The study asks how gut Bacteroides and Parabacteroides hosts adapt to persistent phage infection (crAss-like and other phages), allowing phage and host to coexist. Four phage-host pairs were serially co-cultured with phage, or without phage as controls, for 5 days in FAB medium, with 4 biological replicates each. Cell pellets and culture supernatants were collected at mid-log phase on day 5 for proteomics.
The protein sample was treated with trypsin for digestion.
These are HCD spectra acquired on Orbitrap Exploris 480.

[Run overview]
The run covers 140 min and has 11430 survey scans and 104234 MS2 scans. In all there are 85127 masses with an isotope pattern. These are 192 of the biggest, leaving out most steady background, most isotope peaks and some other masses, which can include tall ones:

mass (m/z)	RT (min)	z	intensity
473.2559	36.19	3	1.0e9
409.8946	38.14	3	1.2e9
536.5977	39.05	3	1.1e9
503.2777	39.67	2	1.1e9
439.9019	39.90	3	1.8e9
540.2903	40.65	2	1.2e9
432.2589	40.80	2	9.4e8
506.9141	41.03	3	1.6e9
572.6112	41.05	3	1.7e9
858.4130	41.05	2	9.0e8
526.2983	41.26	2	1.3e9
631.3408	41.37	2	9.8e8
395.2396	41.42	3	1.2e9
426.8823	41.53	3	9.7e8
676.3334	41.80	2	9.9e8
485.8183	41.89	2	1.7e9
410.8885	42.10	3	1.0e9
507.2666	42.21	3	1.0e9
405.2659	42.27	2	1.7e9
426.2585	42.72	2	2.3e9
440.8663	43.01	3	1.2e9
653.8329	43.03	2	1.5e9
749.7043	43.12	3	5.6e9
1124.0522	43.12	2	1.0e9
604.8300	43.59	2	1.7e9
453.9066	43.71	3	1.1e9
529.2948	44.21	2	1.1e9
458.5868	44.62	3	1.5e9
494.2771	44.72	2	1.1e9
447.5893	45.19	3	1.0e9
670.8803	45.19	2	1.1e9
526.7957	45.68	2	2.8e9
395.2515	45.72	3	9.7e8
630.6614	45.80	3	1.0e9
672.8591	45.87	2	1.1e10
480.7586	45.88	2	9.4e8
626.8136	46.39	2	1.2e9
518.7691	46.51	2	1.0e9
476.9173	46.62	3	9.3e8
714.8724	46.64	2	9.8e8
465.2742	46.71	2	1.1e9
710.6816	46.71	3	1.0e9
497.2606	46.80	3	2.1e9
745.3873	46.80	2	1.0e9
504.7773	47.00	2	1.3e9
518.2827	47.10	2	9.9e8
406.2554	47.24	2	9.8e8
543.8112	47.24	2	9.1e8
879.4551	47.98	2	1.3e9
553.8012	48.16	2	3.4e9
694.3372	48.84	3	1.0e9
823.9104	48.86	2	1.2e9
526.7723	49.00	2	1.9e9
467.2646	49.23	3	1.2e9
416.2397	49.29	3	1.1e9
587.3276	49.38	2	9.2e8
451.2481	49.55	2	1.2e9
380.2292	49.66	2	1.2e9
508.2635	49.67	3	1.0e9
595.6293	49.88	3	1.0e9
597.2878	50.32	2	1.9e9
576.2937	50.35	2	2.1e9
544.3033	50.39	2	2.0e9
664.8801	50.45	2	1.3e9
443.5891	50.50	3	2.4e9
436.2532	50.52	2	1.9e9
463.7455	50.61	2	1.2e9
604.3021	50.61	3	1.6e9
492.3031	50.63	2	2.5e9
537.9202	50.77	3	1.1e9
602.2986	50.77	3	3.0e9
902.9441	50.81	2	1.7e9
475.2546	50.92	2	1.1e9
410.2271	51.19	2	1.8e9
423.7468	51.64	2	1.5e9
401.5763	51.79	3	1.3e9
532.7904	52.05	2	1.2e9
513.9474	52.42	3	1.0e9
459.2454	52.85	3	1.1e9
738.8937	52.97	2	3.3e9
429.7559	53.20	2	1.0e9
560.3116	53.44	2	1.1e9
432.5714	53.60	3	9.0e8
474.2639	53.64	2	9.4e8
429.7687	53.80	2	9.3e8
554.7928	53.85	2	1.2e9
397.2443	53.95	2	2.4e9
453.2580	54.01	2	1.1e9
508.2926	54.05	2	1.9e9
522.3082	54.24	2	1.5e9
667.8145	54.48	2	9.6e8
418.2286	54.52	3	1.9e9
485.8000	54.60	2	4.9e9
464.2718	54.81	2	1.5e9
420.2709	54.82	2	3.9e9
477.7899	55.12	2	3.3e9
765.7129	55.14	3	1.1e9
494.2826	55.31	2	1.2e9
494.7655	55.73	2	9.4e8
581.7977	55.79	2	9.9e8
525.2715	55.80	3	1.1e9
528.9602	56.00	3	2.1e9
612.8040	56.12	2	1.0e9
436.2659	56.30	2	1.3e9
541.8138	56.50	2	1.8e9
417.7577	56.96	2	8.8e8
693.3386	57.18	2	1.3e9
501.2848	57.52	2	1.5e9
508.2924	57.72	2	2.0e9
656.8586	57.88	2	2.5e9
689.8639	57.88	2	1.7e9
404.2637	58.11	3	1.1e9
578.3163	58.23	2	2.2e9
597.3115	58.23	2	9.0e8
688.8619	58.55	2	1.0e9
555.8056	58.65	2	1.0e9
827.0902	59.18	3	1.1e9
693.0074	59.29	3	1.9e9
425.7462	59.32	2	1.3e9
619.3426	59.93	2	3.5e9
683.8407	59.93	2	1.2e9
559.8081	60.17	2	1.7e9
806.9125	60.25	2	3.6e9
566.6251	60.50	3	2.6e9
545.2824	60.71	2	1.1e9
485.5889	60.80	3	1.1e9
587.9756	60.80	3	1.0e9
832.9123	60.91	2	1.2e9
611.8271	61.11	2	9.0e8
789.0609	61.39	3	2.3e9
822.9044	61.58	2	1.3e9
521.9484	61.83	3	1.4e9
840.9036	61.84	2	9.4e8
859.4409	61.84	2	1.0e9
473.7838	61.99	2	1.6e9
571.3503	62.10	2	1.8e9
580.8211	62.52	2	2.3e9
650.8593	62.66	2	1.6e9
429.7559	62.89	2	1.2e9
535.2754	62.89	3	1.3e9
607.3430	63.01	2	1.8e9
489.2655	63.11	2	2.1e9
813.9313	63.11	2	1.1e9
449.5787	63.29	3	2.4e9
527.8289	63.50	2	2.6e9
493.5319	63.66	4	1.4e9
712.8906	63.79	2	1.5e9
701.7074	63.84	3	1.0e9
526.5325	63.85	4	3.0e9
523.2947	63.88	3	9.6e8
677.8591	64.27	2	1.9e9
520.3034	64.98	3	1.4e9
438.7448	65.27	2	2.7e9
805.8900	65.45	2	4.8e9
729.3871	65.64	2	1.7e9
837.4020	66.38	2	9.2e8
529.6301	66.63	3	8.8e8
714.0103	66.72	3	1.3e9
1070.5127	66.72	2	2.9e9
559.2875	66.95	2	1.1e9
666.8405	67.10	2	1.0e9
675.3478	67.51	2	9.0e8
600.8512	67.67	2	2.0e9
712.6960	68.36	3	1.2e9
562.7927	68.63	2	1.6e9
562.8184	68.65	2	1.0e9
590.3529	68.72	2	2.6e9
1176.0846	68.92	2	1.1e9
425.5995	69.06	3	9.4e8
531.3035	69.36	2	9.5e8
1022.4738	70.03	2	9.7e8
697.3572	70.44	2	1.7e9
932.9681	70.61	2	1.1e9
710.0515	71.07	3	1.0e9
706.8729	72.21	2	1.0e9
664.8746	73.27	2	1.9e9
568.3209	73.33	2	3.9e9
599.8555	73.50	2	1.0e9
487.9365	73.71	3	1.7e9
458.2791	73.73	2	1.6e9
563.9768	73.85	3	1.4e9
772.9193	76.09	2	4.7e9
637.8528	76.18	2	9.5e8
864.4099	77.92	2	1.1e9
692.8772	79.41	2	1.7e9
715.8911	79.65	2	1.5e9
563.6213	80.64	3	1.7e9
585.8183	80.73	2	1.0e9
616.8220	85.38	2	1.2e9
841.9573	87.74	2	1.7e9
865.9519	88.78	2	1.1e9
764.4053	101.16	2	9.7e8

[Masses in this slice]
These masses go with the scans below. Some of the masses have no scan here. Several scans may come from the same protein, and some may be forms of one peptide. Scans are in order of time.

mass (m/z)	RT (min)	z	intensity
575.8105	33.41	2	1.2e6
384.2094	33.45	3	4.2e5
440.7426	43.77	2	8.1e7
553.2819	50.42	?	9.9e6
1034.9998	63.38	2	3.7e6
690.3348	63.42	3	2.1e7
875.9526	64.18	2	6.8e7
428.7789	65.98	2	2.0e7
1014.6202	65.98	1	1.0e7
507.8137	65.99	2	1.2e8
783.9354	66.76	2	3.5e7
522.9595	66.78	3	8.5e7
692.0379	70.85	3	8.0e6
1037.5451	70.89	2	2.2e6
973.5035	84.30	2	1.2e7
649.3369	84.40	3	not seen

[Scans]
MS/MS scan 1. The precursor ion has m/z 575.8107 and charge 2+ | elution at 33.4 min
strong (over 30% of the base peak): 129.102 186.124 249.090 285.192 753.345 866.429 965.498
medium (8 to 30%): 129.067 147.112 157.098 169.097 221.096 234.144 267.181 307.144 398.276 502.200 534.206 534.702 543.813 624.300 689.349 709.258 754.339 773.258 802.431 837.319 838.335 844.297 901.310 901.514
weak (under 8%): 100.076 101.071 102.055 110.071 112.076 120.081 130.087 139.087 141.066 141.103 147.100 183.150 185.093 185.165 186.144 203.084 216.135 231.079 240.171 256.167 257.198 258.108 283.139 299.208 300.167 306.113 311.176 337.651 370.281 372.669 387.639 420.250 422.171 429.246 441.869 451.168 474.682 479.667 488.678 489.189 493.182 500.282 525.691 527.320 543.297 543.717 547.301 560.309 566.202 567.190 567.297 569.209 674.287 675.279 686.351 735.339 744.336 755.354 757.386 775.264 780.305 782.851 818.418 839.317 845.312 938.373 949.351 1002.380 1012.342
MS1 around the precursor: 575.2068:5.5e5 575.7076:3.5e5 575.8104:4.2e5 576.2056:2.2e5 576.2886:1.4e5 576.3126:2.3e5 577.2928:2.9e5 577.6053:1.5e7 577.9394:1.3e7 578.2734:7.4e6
Top candidate: GKVIEGM[Oxidation]SVSK
Estimated confidence: 0.99
Fragment matches:
mz,ion
147.112,y1+
234.144,y2+
420.250,y4+
624.300,y6+
753.345,y7+
866.429,y8+
965.498,y9+
547.301,y10++
186.124,b2+
285.192,b3+
398.276,b4+
527.320,b5+
129.102,y1-H2O+
130.087,y1-NH3+
216.135,y2-H2O+
689.349,y7-CH4SO+
735.339,y7-H2O+
802.431,y8-CH4SO+
169.097,b2-NH3+
267.181,b3-H2O+
257.198,a3+
370.281,a4+
543.813,p-CH4SO++
567.297,p-NH3++
102.055,E immonium

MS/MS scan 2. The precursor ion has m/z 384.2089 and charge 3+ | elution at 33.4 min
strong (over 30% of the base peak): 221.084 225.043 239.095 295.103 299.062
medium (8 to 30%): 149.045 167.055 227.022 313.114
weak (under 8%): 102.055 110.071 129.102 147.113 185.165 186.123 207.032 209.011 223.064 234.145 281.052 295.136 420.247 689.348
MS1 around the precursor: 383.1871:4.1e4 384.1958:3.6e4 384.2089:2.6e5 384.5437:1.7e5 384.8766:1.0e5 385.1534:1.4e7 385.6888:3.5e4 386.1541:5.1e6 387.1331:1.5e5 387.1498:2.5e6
Same neutral mass as scan 1, at another charge and at about the same time. The peaks in common include that scan's b2+, y1+, y2+ and y4+.
Top candidate: GKVIEGM[Oxidation]SVSK
Estimated confidence: 0.90
Fragment matches:
mz,ion
147.113,y1+
234.145,y2+
420.247,y4+
186.123,b2+
129.102,y1-H2O+
689.348,y7-CH4SO+
102.055,E immonium

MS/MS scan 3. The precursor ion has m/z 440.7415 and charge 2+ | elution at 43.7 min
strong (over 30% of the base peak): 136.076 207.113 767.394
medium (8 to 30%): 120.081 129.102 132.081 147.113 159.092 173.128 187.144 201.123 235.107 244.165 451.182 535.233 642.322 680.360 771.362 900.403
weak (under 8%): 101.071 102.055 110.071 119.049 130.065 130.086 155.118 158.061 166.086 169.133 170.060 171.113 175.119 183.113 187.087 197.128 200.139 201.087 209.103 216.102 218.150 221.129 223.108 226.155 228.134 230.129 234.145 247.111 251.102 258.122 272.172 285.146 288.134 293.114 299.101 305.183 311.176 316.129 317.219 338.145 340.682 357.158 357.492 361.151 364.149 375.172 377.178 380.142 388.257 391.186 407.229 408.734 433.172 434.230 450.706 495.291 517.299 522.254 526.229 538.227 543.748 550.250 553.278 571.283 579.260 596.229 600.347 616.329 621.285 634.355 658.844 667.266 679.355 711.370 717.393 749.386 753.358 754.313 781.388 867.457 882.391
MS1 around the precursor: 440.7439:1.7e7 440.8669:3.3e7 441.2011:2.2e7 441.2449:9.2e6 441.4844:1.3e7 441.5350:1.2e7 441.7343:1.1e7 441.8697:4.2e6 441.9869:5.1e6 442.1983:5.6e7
Top candidate: ISYEAVAK
Estimated confidence: 0.99
Fragment matches:
mz,ion
147.113,y1+
218.150,y2+
317.219,y3+
388.257,y4+
517.299,y5+
680.360,y6+
340.682,y6++
767.394,y7+
201.123,b2+
129.102,y1-H2O+
130.086,y1-NH3+
200.139,y2-H2O+
749.386,y7-H2O+
183.113,b2-H2O+
173.128,a2+
364.149,int. YEA
380.142,int. SYE
451.182,int. SYEA
102.055,E immonium
136.076,Y immonium
Apparently also in the isolation window: YAWEEAEHASK [z=3] - y2+ 234.145, b2+ 235.107, y3+ 305.183, y5+ 571.283, y6+ 642.322, y7+ 771.362, y8+ 900.403

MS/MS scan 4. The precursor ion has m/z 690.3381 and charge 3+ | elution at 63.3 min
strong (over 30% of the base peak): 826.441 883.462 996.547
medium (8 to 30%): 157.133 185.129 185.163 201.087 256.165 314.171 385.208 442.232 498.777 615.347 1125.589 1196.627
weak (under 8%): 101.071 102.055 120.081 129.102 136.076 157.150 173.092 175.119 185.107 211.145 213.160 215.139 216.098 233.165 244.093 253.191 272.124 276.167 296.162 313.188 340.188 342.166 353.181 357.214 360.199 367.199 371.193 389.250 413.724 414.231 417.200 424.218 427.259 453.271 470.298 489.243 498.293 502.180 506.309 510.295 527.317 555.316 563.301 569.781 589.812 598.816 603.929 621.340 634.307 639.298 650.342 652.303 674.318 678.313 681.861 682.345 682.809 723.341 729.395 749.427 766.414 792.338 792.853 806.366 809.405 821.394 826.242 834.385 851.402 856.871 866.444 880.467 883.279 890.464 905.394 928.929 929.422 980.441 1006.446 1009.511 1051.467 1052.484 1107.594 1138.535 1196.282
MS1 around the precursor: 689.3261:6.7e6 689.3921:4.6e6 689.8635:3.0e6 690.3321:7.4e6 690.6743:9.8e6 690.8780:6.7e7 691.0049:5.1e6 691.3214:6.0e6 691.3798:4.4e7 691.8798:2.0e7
Top candidate: IVSEKDFAQAEQAYENAR
Estimated confidence: 0.90
Fragment matches:
mz,ion
175.119,y1+
360.199,y3+
489.243,y4+
652.303,y5+
723.341,y6+
851.402,y7+
980.441,y8+
1051.467,y9+
928.929,y16++
213.160,b2+
890.464,b8+
417.200,y7-H2O++
185.163,a2+
101.071,Q immonium
102.055,E immonium
120.081,F immonium
136.076,Y immonium
929.422,y16++ isotope
Apparently also in the isolation window: AIAELGPNPEITR [z=2] - b2+ 185.129, b3+ 256.165, y2+ 276.167, b4+ 385.208, y3+ 389.250, b5+ 498.293, b6+ 555.316, y5+ 615.347, b8+ 766.414, y7+ 826.441, y8+ 883.462, y9+ 996.547, y10+ 1125.589, y11+ 1196.627

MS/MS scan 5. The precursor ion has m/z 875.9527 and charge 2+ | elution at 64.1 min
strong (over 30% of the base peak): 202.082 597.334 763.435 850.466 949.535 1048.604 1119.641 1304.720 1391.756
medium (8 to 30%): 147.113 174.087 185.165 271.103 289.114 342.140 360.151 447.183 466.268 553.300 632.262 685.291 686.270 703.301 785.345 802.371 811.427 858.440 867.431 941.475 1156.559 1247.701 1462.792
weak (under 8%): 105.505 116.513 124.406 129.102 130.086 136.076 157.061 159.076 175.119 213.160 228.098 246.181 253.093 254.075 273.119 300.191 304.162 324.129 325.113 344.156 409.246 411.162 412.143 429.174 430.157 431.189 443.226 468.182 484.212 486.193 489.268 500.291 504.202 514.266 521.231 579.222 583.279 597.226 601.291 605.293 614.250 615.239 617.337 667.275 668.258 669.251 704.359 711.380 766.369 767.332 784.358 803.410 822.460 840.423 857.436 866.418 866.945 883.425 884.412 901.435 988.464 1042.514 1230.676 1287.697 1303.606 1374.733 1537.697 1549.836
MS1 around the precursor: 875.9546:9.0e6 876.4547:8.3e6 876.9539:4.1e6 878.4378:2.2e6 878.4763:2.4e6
Top candidate: NSSASGQAVVSPISGYVK
Estimated confidence: 0.99
Fragment matches:
mz,ion
147.113,y1+
246.181,y2+
409.246,y3+
466.268,y4+
553.300,y5+
763.435,y7+
850.466,y8+
949.535,y9+
1048.604,y10+
1119.641,y11+
1247.701,y12+
1304.720,y13+
1391.756,y14+
1462.792,y15+
1549.836,y16+
202.082,b2+
289.114,b3+
360.151,b4+
447.183,b5+
504.202,b6+
632.262,b7+
703.301,b8+
802.371,b9+
901.435,b10+
988.464,b11+
129.102,y1-H2O+
130.086,y1-NH3+
1230.676,y12-NH3+
1287.697,y13-NH3+
1374.733,y14-NH3+
271.103,b3-H2O+
342.140,b4-H2O+
429.174,b5-H2O+
430.157,b5-NH3+
486.193,b6-H2O+
614.250,b7-H2O+
615.239,b7-NH3+
685.291,b8-H2O+
686.270,b8-NH3+
784.358,b9-H2O+
785.345,b9-NH3+
883.425,b10-H2O+
884.412,b10-NH3+
174.087,a2+
866.945,p-H2O++
867.431,p-NH3++
159.076,int. SA
273.119,int. SGQ
344.156,int. ASGQ
136.076,Y immonium

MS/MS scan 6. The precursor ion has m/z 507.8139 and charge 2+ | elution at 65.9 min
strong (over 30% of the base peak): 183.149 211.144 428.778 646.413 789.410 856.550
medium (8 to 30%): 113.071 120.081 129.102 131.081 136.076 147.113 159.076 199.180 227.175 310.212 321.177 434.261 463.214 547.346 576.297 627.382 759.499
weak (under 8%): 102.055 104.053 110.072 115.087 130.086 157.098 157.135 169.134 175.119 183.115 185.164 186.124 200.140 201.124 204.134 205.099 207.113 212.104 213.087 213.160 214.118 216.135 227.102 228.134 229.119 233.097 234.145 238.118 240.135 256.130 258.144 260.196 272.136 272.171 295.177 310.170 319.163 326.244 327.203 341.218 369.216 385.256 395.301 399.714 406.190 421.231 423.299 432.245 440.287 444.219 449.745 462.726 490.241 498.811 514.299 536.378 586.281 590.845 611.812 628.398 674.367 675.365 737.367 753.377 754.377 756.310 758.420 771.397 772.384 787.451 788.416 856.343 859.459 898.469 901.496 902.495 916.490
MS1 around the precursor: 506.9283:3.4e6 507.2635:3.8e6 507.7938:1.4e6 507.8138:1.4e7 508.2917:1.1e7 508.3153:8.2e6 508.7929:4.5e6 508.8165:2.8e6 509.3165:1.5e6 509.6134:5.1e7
Top candidate: GTPLVILSSK
Estimated confidence: 0.99
Fragment matches:
mz,ion
147.113,y1+
234.145,y2+
321.177,y3+
434.261,y4+
547.346,y5+
646.413,y6+
759.499,y7+
856.550,y8+
428.778,y8++
159.076,b2+
256.130,b3+
369.216,b4+
129.102,y1-H2O+
130.086,y1-NH3+
216.135,y2-H2O+
628.398,y6-H2O+
238.118,b3-H2O+
131.081,a2+
228.134,a3+
498.811,p-H2O++
183.149,int. PL-CO
185.164,int. LV-CO
201.124,int. LS
211.144,int. PL
213.160,int. LV
310.212,int. PLV
326.244,int. LVI
423.299,int. PLVI
536.378,int. PLVIL
Apparently also in the isolation window: IINVLGSDGK [z=2] - y2+ 204.134, b2+ 227.175, y3+ 319.163, b3+ 341.218, y4+ 406.190, b4+ 440.287, y5+ 463.214, y6+ 576.297, y7+ 675.365, y8+ 789.410, y9+ 902.495

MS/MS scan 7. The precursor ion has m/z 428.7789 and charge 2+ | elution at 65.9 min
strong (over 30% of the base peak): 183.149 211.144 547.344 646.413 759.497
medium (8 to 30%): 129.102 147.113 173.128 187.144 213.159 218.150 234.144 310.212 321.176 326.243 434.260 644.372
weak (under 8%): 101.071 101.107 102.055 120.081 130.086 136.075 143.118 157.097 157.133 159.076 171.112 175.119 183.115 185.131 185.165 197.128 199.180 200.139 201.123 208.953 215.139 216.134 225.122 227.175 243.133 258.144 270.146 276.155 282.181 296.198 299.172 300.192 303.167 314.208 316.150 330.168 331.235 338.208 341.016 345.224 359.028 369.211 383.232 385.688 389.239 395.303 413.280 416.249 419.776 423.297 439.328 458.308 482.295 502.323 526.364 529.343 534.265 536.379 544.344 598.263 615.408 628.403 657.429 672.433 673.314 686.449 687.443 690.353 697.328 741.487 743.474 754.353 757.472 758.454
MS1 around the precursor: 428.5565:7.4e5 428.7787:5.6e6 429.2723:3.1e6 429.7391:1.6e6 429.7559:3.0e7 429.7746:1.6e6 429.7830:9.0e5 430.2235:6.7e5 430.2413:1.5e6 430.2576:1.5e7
Against scan 6, the neutral mass is about 158.07 Da lighter. The two peak together, so the shorter may have broken off the longer in the ion source. The peaks in common include that scan's y1+, y2+, y3+, y4+, y5+, y6+ and y7+. Moved by the same mass: that scan's b4+ to 211.144 (b2+ here).
Top candidate: PLVILSSK
Estimated confidence: 0.98
Fragment matches:
mz,ion
147.113,y1+
234.144,y2+
321.176,y3+
434.260,y4+
547.344,y5+
646.413,y6+
759.497,y7+
211.144,b2+
310.212,b3+
423.297,b4+
536.379,b5+
129.102,y1-H2O+
130.086,y1-NH3+
216.134,y2-H2O+
303.167,y3-H2O+
416.249,y4-H2O+
628.403,y6-H2O+
741.487,y7-H2O+
183.149,a2+
395.303,a4+
419.776,p-H2O++
173.128,int. LS-CO
185.165,int. LV-CO
199.180,int. IL-CO
201.123,int. LS
213.159,int. LV
227.175,int. IL
296.198,int. ILS-H2O
314.208,int. ILS
326.243,int. LVI
439.328,int. LVIL
101.107,K immonium

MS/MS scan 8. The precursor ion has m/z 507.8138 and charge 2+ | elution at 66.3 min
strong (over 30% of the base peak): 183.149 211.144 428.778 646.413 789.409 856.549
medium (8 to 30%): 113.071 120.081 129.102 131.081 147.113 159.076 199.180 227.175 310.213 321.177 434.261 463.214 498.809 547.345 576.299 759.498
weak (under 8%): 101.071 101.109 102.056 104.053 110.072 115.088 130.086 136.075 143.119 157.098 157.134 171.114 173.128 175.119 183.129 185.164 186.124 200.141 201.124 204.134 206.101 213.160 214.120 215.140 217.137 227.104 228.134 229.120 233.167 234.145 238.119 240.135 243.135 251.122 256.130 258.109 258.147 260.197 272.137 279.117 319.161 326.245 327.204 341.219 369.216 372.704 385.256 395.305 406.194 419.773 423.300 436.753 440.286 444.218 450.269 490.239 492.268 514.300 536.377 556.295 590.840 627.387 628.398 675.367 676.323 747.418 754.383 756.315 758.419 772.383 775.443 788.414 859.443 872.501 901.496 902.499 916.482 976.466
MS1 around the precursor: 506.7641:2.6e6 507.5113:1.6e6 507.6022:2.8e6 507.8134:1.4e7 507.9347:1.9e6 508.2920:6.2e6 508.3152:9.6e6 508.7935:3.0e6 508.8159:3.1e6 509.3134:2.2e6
Same precursor as scan 6 and at about the same time. Recurring here: scan 6's y2+, y3+, y4+, y5+, y6+, y7+, y8+ and y8++.
Top candidate: GTPLVILSSK
Estimated confidence: 0.99
Fragment matches:
mz,ion
147.113,y1+
234.145,y2+
321.177,y3+
434.261,y4+
547.345,y5+
646.413,y6+
759.498,y7+
856.549,y8+
428.778,y8++
159.076,b2+
256.130,b3+
369.216,b4+
129.102,y1-H2O+
130.086,y1-NH3+
628.398,y6-H2O+
419.773,y8-H2O++
238.119,b3-H2O+
450.269,b5-H2O+
131.081,a2+
228.134,a3+
498.809,p-H2O++
173.128,int. LS-CO
183.149,int. PL-CO
185.164,int. LV-CO
201.124,int. LS
211.144,int. PL
213.160,int. LV
310.213,int. PLV
326.245,int. LVI
536.377,int. PLVIL
101.109,K immonium
Apparently also in the isolation window: IINVLGSDGK [z=2] - y2+ 204.134, b2+ 227.175, y3+ 319.161, b3+ 341.219, y4+ 406.194, b4+ 440.286, y5+ 463.214, y6+ 576.299, y7+ 675.367, y8+ 789.409, y9+ 902.499

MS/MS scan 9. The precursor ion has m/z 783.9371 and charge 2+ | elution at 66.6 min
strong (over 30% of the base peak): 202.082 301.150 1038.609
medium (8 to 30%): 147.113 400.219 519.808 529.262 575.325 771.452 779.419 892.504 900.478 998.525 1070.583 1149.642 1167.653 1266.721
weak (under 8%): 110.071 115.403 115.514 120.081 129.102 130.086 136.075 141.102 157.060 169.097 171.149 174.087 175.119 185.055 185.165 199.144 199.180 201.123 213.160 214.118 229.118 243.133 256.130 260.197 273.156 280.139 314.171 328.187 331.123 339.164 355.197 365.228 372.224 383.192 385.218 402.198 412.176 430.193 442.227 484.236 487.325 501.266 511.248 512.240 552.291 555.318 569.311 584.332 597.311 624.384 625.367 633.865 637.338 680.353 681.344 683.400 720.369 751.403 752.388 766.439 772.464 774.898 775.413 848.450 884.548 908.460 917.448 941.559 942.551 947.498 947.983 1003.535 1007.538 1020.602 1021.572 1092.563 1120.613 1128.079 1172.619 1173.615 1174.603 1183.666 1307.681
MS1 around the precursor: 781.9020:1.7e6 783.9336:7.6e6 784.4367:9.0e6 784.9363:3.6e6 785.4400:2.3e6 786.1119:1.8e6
Top candidate: SNVVEPGIFHQVIK
Estimated confidence: 0.99
Fragment matches:
mz,ion
147.113,y1+
260.197,y2+
487.325,y4+
624.384,y5+
771.452,y6+
941.559,y8+
1038.609,y9+
519.808,y9++
1167.653,y10+
584.332,y10++
1266.721,y11+
633.865,y11++
683.400,y12++
202.082,b2+
301.150,b3+
400.219,b4+
529.262,b5+
1307.681,b12+
129.102,y1-H2O+
130.086,y1-NH3+
1149.642,y10-H2O+
575.325,y10-H2O++
185.055,b2-NH3+
383.192,b4-NH3+
511.248,b5-H2O+
512.240,b5-NH3+
174.087,a2+
273.156,a3+
372.224,a4+
501.266,a5+
171.149,int. VV-CO
185.165,int. VI-CO
199.144,int. VV
201.123,int. VE-CO
213.160,int. VI
214.118,int. NV
229.118,int. VE
328.187,int. VVE
442.227,int. NVVE
552.291,int. PGIFH
680.353,int. PGIFHQ
110.071,H immonium
120.081,F immonium
Apparently also in the isolation window: LEAAIGIPEEELRK [z=2] - b2+ 243.133, b3+ 314.171, b6+ 555.318, y7+ 900.478, y9+ 1070.583, y10+ 1183.666

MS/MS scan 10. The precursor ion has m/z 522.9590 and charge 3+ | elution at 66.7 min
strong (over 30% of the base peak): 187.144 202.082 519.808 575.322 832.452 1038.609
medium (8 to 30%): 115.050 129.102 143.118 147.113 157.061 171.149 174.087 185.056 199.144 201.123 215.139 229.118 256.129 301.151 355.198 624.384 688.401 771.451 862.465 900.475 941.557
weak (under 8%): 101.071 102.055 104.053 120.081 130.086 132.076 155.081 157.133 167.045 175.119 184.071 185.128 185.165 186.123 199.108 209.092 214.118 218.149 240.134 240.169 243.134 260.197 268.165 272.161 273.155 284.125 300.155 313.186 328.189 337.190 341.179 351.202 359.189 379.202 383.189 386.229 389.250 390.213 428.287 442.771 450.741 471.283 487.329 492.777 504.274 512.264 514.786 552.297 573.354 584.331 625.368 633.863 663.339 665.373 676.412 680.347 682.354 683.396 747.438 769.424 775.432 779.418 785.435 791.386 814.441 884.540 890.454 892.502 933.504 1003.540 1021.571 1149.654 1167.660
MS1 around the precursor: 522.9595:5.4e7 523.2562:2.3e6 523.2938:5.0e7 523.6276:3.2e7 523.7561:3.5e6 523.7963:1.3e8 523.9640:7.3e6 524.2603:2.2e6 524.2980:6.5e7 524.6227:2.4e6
Same neutral mass as scan 9, in a different charge state and at about the same time. Shared peaks include scan 9's y6+, y8+, y9+, y9++, y10+, y10++, y11++ and y12++.
Top candidate: SNVVEPGIFHQVIK
Estimated confidence: 0.99
Fragment matches:
mz,ion
147.113,y1+
260.197,y2+
487.329,y4+
624.384,y5+
771.451,y6+
386.229,y6++
884.540,y7+
442.771,y7++
941.557,y8+
471.283,y8++
1038.609,y9+
519.808,y9++
1167.660,y10+
584.331,y10++
633.863,y11++
683.396,y12++
202.082,b2+
301.151,b3+
129.102,y1-H2O+
130.086,y1-NH3+
1149.654,y10-H2O+
575.322,y10-H2O++
184.071,b2-H2O+
185.056,b2-NH3+
284.125,b3-NH3+
383.189,b4-NH3+
174.087,a2+
273.155,a3+
155.081,int. PG
171.149,int. VV-CO
186.123,int. NV-CO
199.144,int. VV
201.123,int. VE-CO
214.118,int. NV
229.118,int. VE
268.165,int. PGI
313.186,int. NVV
328.189,int. VVE
512.264,int. FHQV
552.297,int. PGIFH
680.347,int. PGIFHQ
101.071,Q immonium
102.055,E immonium
120.081,F immonium

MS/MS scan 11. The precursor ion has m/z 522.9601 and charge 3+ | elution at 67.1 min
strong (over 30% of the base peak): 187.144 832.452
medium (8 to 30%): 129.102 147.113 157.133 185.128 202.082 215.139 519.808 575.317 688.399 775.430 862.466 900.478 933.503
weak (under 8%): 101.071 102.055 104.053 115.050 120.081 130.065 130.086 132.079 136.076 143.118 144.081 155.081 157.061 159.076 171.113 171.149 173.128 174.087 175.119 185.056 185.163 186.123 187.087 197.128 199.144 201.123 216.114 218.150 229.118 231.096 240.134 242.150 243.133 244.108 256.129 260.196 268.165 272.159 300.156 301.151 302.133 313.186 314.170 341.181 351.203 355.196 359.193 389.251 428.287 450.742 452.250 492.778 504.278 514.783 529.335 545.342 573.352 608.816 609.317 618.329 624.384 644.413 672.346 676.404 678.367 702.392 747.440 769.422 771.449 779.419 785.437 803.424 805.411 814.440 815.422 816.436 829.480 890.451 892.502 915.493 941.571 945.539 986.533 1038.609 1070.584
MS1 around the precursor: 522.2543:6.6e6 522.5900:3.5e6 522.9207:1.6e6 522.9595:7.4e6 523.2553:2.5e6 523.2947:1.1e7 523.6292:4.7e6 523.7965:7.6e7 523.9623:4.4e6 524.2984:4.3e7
Same neutral mass as scan 9, at another charge and at about the same time. The peaks in common include scan 9's b2+, b3+, y1+, y2+, y5+, y6+, y9+ and y9++.
Top candidate: SNVVEPGIFHQVIK
Estimated confidence: 0.99
Fragment matches:
mz,ion
147.113,y1+
260.196,y2+
624.384,y5+
771.449,y6+
1038.609,y9+
519.808,y9++
202.082,b2+
301.151,b3+
129.102,y1-H2O+
130.086,y1-NH3+
185.056,b2-NH3+
174.087,a2+
101.071,Q immonium
102.055,E immonium
120.081,F immonium

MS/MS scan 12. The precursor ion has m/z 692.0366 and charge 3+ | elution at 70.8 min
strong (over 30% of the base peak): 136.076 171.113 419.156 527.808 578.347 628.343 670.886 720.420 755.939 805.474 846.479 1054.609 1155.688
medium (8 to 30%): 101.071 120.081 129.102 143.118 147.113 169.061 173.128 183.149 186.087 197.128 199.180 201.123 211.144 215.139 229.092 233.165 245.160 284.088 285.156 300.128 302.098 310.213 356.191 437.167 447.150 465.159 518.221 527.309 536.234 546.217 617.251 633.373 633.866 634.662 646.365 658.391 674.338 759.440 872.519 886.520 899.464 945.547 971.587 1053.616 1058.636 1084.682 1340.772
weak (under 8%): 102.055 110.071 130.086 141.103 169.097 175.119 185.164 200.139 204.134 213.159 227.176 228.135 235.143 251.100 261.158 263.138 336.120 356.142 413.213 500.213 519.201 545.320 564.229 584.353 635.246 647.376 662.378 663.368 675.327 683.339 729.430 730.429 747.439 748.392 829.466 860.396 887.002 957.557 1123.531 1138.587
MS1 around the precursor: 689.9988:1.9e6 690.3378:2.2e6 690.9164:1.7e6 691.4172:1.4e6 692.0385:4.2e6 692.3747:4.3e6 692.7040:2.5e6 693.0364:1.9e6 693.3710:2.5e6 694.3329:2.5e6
Top candidate: EGDYVAVGQPLVSITQNRK
Estimated confidence: 0.99
Fragment matches:
mz,ion
147.113,y1+
545.320,y4+
646.365,y5+
759.440,y6+
846.479,y7+
945.547,y8+
1058.636,y9+
1155.688,y10+
578.347,y10++
1340.772,y12+
670.886,y12++
720.420,y13++
755.939,y14++
805.474,y15++
887.002,y16++
302.098,b3+
465.159,b4+
564.229,b5+
129.102,y1-H2O+
130.086,y1-NH3+
628.343,y5-H2O+
829.466,y7-NH3+
633.373,y11-H2O++
633.866,y11-NH3++
662.378,y12-NH3++
169.061,b2-H2O+
284.088,b3-H2O+
447.150,b4-H2O+
546.217,b5-H2O+
617.251,b6-H2O+
102.055,a1+
437.167,a4+
536.234,a5+
143.118,int. VA-CO
171.113,int. VA
173.128,int. SI-CO
183.149,int. PL-CO
185.164,int. LV-CO
186.087,int. GQ
197.128,int. IT-H2O
201.123,int. SI
211.144,int. PL
213.159,int. LV
215.139,int. IT
228.135,int. AVG
235.143,int. YV-CO
263.138,int. YV
285.156,int. VGQ
310.213,int. PLV
336.120,int. GDY
356.191,int. AVGQ
101.071,Q immonium
136.076,Y immonium

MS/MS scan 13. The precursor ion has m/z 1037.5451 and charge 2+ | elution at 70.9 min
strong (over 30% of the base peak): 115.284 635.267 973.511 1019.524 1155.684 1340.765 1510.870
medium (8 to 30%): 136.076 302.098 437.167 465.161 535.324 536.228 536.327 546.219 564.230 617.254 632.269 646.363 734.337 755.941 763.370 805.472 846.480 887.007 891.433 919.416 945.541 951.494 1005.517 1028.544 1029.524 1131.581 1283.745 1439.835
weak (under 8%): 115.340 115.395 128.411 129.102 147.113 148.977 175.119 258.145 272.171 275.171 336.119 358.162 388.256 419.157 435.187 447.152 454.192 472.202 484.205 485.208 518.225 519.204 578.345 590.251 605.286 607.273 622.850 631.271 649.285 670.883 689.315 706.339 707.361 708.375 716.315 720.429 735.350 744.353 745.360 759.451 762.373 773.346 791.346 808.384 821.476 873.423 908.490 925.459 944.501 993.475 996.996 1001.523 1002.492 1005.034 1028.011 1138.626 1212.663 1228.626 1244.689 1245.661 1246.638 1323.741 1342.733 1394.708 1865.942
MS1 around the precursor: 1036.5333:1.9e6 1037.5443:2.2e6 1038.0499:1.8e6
The same neutral mass as scan 12, in a different charge state and at about the same time. The peaks in common include that scan's y8+, y10+, y10++, y12+, y12++, y14++, y15++ and y16++.
Top candidate: EGDYVAVGQPLVSITQNRK
Estimated confidence: 0.99
Fragment matches:
mz,ion
147.113,y1+
646.363,y5+
759.451,y6+
846.480,y7+
945.541,y8+
1155.684,y10+
578.345,y10++
1283.745,y11+
1340.765,y12+
670.883,y12++
1439.835,y13+
1510.870,y14+
755.941,y14++
805.472,y15++
887.007,y16++
302.098,b3+
465.161,b4+
564.230,b5+
635.267,b6+
734.337,b7+
919.416,b9+
1228.626,b12+
129.102,y1-H2O+
1323.741,y12-NH3+
447.152,b4-H2O+
546.219,b5-H2O+
617.254,b6-H2O+
773.346,b8-H2O+
437.167,a4+
607.273,a6+
706.339,a7+
1028.544,p-H2O++
336.119,int. GDY
435.187,int. GDYV
136.076,Y immonium

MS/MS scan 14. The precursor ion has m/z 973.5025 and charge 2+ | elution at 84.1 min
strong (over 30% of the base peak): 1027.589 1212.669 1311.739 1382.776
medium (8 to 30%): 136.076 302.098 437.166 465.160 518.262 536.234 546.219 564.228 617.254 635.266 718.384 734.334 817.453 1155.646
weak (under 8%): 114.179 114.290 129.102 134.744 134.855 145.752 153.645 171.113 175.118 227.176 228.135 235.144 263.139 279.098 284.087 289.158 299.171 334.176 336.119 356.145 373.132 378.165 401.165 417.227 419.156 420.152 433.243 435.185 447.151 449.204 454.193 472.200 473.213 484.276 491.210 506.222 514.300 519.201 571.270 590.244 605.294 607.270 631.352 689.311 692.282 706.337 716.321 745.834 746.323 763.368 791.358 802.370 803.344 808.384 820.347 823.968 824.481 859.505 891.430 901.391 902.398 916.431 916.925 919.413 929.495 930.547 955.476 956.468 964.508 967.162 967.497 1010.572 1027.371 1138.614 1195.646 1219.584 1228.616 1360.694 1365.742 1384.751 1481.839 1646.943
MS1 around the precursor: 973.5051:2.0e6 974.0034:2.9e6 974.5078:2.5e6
Relative to scan 13, this peptide measures about 128.09 Da lighter. Shared peaks include that scan's b3+, b4+, b5+, b6+, b7+, b9+ and b12+. Shifted by that mass, divided by the ion's charge: scan 13's y6+ to 631.352 (y5+ here), y7+ to 718.384 (y6+ here), y8+ to 817.453 (y7+ here), y10+ to 1027.589 (y9+ here), y10++ to 514.300 (y9++ here).
Top candidate: EGDYVAVGQPLVSITQNR
Estimated confidence: 0.99
Fragment matches:
mz,ion
175.118,y1+
289.158,y2+
518.262,y4+
631.352,y5+
718.384,y6+
817.453,y7+
1027.589,y9+
514.300,y9++
1155.646,y10+
1212.669,y11+
1311.739,y12+
1382.776,y13+
1481.839,y14+
302.098,b3+
465.160,b4+
564.228,b5+
635.266,b6+
734.334,b7+
791.358,b8+
919.413,b9+
1228.616,b12+
1010.572,y9-NH3+
1138.614,y10-NH3+
1195.646,y11-NH3+
1365.742,y13-NH3+
284.087,b3-H2O+
447.151,b4-H2O+
546.219,b5-H2O+
617.254,b6-H2O+
716.321,b7-H2O+
902.398,b9-NH3+
437.166,a4+
536.234,a5+
607.270,a6+
706.337,a7+
964.508,p-H2O++
171.113,int. VA
228.135,int. AVG
235.144,int. YV-CO
263.139,int. YV
279.098,int. DY
334.176,int. YVA
336.119,int. GDY
378.165,int. DYV
433.243,int. YVAV
435.185,int. GDYV
449.204,int. DYVA
136.076,Y immonium

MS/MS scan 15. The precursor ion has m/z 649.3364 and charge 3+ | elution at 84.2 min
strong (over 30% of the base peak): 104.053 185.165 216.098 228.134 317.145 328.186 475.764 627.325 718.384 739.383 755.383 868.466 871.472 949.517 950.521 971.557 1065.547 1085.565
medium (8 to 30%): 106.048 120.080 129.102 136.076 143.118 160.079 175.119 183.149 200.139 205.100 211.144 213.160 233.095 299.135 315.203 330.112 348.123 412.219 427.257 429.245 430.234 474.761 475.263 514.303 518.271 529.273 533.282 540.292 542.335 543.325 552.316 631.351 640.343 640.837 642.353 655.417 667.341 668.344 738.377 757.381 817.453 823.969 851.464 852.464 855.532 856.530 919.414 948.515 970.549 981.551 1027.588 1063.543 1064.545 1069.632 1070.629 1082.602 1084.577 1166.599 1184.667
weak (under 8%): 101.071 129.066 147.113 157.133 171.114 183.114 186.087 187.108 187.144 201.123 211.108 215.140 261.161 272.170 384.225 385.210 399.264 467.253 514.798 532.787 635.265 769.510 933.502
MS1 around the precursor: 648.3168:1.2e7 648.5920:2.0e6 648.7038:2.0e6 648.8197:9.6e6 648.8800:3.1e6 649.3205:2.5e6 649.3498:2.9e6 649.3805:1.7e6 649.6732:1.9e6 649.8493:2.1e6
The same neutral mass as scan 14, at another charge and at about the same time. Shared peaks include scan 14's b9+, y1+, y4+, y5+, y6+, y7+, y9+ and y9++.
Top candidate: EGDYVAVGQPLVSITQNR
Estimated confidence: 0.90
Fragment matches:
mz,ion
175.119,y1+
518.271,y4+
631.351,y5+
718.384,y6+
817.453,y7+
1027.588,y9+
514.303,y9++
635.265,b6+
919.414,b9+
871.472,y16-H2O++
101.071,Q immonium
136.076,Y immonium
Apparently also in the isolation window: MTDPIADYLTR [z=2] - b2+ 233.095, b3+ 348.123, y4+ 552.316, y5+ 667.341, y6+ 738.377, y7+ 851.464, y8+ 948.515, y9+ 1063.543

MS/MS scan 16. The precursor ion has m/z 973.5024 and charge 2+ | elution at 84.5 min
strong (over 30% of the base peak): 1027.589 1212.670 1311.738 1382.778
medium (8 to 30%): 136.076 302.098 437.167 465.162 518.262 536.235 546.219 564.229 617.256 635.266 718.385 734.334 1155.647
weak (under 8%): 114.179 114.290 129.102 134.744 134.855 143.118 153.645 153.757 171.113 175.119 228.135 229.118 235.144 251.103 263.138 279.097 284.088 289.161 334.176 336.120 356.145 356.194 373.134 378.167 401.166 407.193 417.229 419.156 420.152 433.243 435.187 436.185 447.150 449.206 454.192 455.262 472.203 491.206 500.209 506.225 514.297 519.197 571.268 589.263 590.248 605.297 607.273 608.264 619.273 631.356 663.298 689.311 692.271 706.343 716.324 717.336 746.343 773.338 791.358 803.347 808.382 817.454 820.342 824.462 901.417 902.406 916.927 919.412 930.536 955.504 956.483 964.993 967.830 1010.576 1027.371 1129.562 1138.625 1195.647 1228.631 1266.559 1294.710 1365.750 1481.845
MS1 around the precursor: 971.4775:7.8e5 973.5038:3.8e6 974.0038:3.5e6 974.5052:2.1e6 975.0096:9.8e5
Same precursor as scan 14 and at about the same time. The peaks in common include that scan's y7+, y9+, y9++, y10+, y11+, y12+, y13+ and y14+.
Top candidate: EGDYVAVGQPLVSITQNR
Estimated confidence: 0.99
Fragment matches:
mz,ion
175.119,y1+
289.161,y2+
518.262,y4+
631.356,y5+
718.385,y6+
817.454,y7+
930.536,y8+
1027.589,y9+
514.297,y9++
1155.647,y10+
1212.670,y11+
1311.738,y12+
1382.778,y13+
1481.845,y14+
302.098,b3+
465.162,b4+
564.229,b5+
635.266,b6+
734.334,b7+
791.358,b8+
919.412,b9+
1129.562,b11+
1228.631,b12+
1138.625,y10-NH3+
1195.647,y11-NH3+
1294.710,y12-NH3+
1365.750,y13-NH3+
284.088,b3-H2O+
447.150,b4-H2O+
546.219,b5-H2O+
617.256,b6-H2O+
716.324,b7-H2O+
773.338,b8-H2O+
437.167,a4+
536.235,a5+
607.273,a6+
706.343,a7+
964.993,p-NH3++
143.118,int. VA-CO
171.113,int. VA
228.135,int. AVG
235.144,int. YV-CO
251.103,int. DY-CO
263.138,int. YV
279.097,int. DY
334.176,int. YVA
336.120,int. GDY
356.194,int. AVGQ
378.167,int. DYV
433.243,int. YVAV
435.187,int. GDYV
449.206,int. DYVA
136.076,Y immonium

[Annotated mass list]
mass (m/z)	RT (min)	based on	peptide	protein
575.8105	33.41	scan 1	GKVIEGM[Oxidation]SVSK	Efflux RND transporter periplasmic adaptor subunit (A0A414LGD1)
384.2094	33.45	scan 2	GKVIEGM[Oxidation]SVSK	Efflux RND transporter periplasmic adaptor subunit (A0A414LGD1)
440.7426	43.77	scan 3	ISYEAVAK	Efflux RND transporter periplasmic adaptor subunit (A0A414LGD1)
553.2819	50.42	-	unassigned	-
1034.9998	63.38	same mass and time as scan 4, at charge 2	IVSEKDFAQAEQAYENAR	Efflux RND transporter periplasmic adaptor subunit (A0A414LGD1)
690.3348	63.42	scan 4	IVSEKDFAQAEQAYENAR	Efflux RND transporter periplasmic adaptor subunit (A0A414LGD1)
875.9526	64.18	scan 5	NSSASGQAVVSPISGYVK	Efflux RND transporter periplasmic adaptor subunit (A0A414LGD1)
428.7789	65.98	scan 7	PLVILSSK	Efflux RND transporter periplasmic adaptor subunit (A0A414LGD1)
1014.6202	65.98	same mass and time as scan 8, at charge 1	GTPLVILSSK	Efflux RND transporter periplasmic adaptor subunit (A0A414LGD1)
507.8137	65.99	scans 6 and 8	GTPLVILSSK	Efflux RND transporter periplasmic adaptor subunit (A0A414LGD1)
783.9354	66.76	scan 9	SNVVEPGIFHQVIK	Efflux RND transporter periplasmic adaptor subunit (A0A414LGD1)
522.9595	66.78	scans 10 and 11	SNVVEPGIFHQVIK	Efflux RND transporter periplasmic adaptor subunit (A0A414LGD1)
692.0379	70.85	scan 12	EGDYVAVGQPLVSITQNRK	Efflux RND transporter periplasmic adaptor subunit (A0A414LGD1)
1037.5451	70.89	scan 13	EGDYVAVGQPLVSITQNRK	Efflux RND transporter periplasmic adaptor subunit (A0A414LGD1)
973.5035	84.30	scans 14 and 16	EGDYVAVGQPLVSITQNR	Efflux RND transporter periplasmic adaptor subunit (A0A414LGD1)
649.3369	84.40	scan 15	EGDYVAVGQPLVSITQNR	Efflux RND transporter periplasmic adaptor subunit (A0A414LGD1)

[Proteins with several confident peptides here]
- Scans 1, 2, 3, 4, 5, 6, 7, 8, 9, 10, 11, 12, 13, 14, 15 and 16: 9 peptides of Efflux RND transporter periplasmic adaptor subunit (DW712_06465, A0A414LGD1, Bacteroides intestinalis). These scans cover residues 90-103, 130-150, 183-226 and 232-250 of its 413 residues.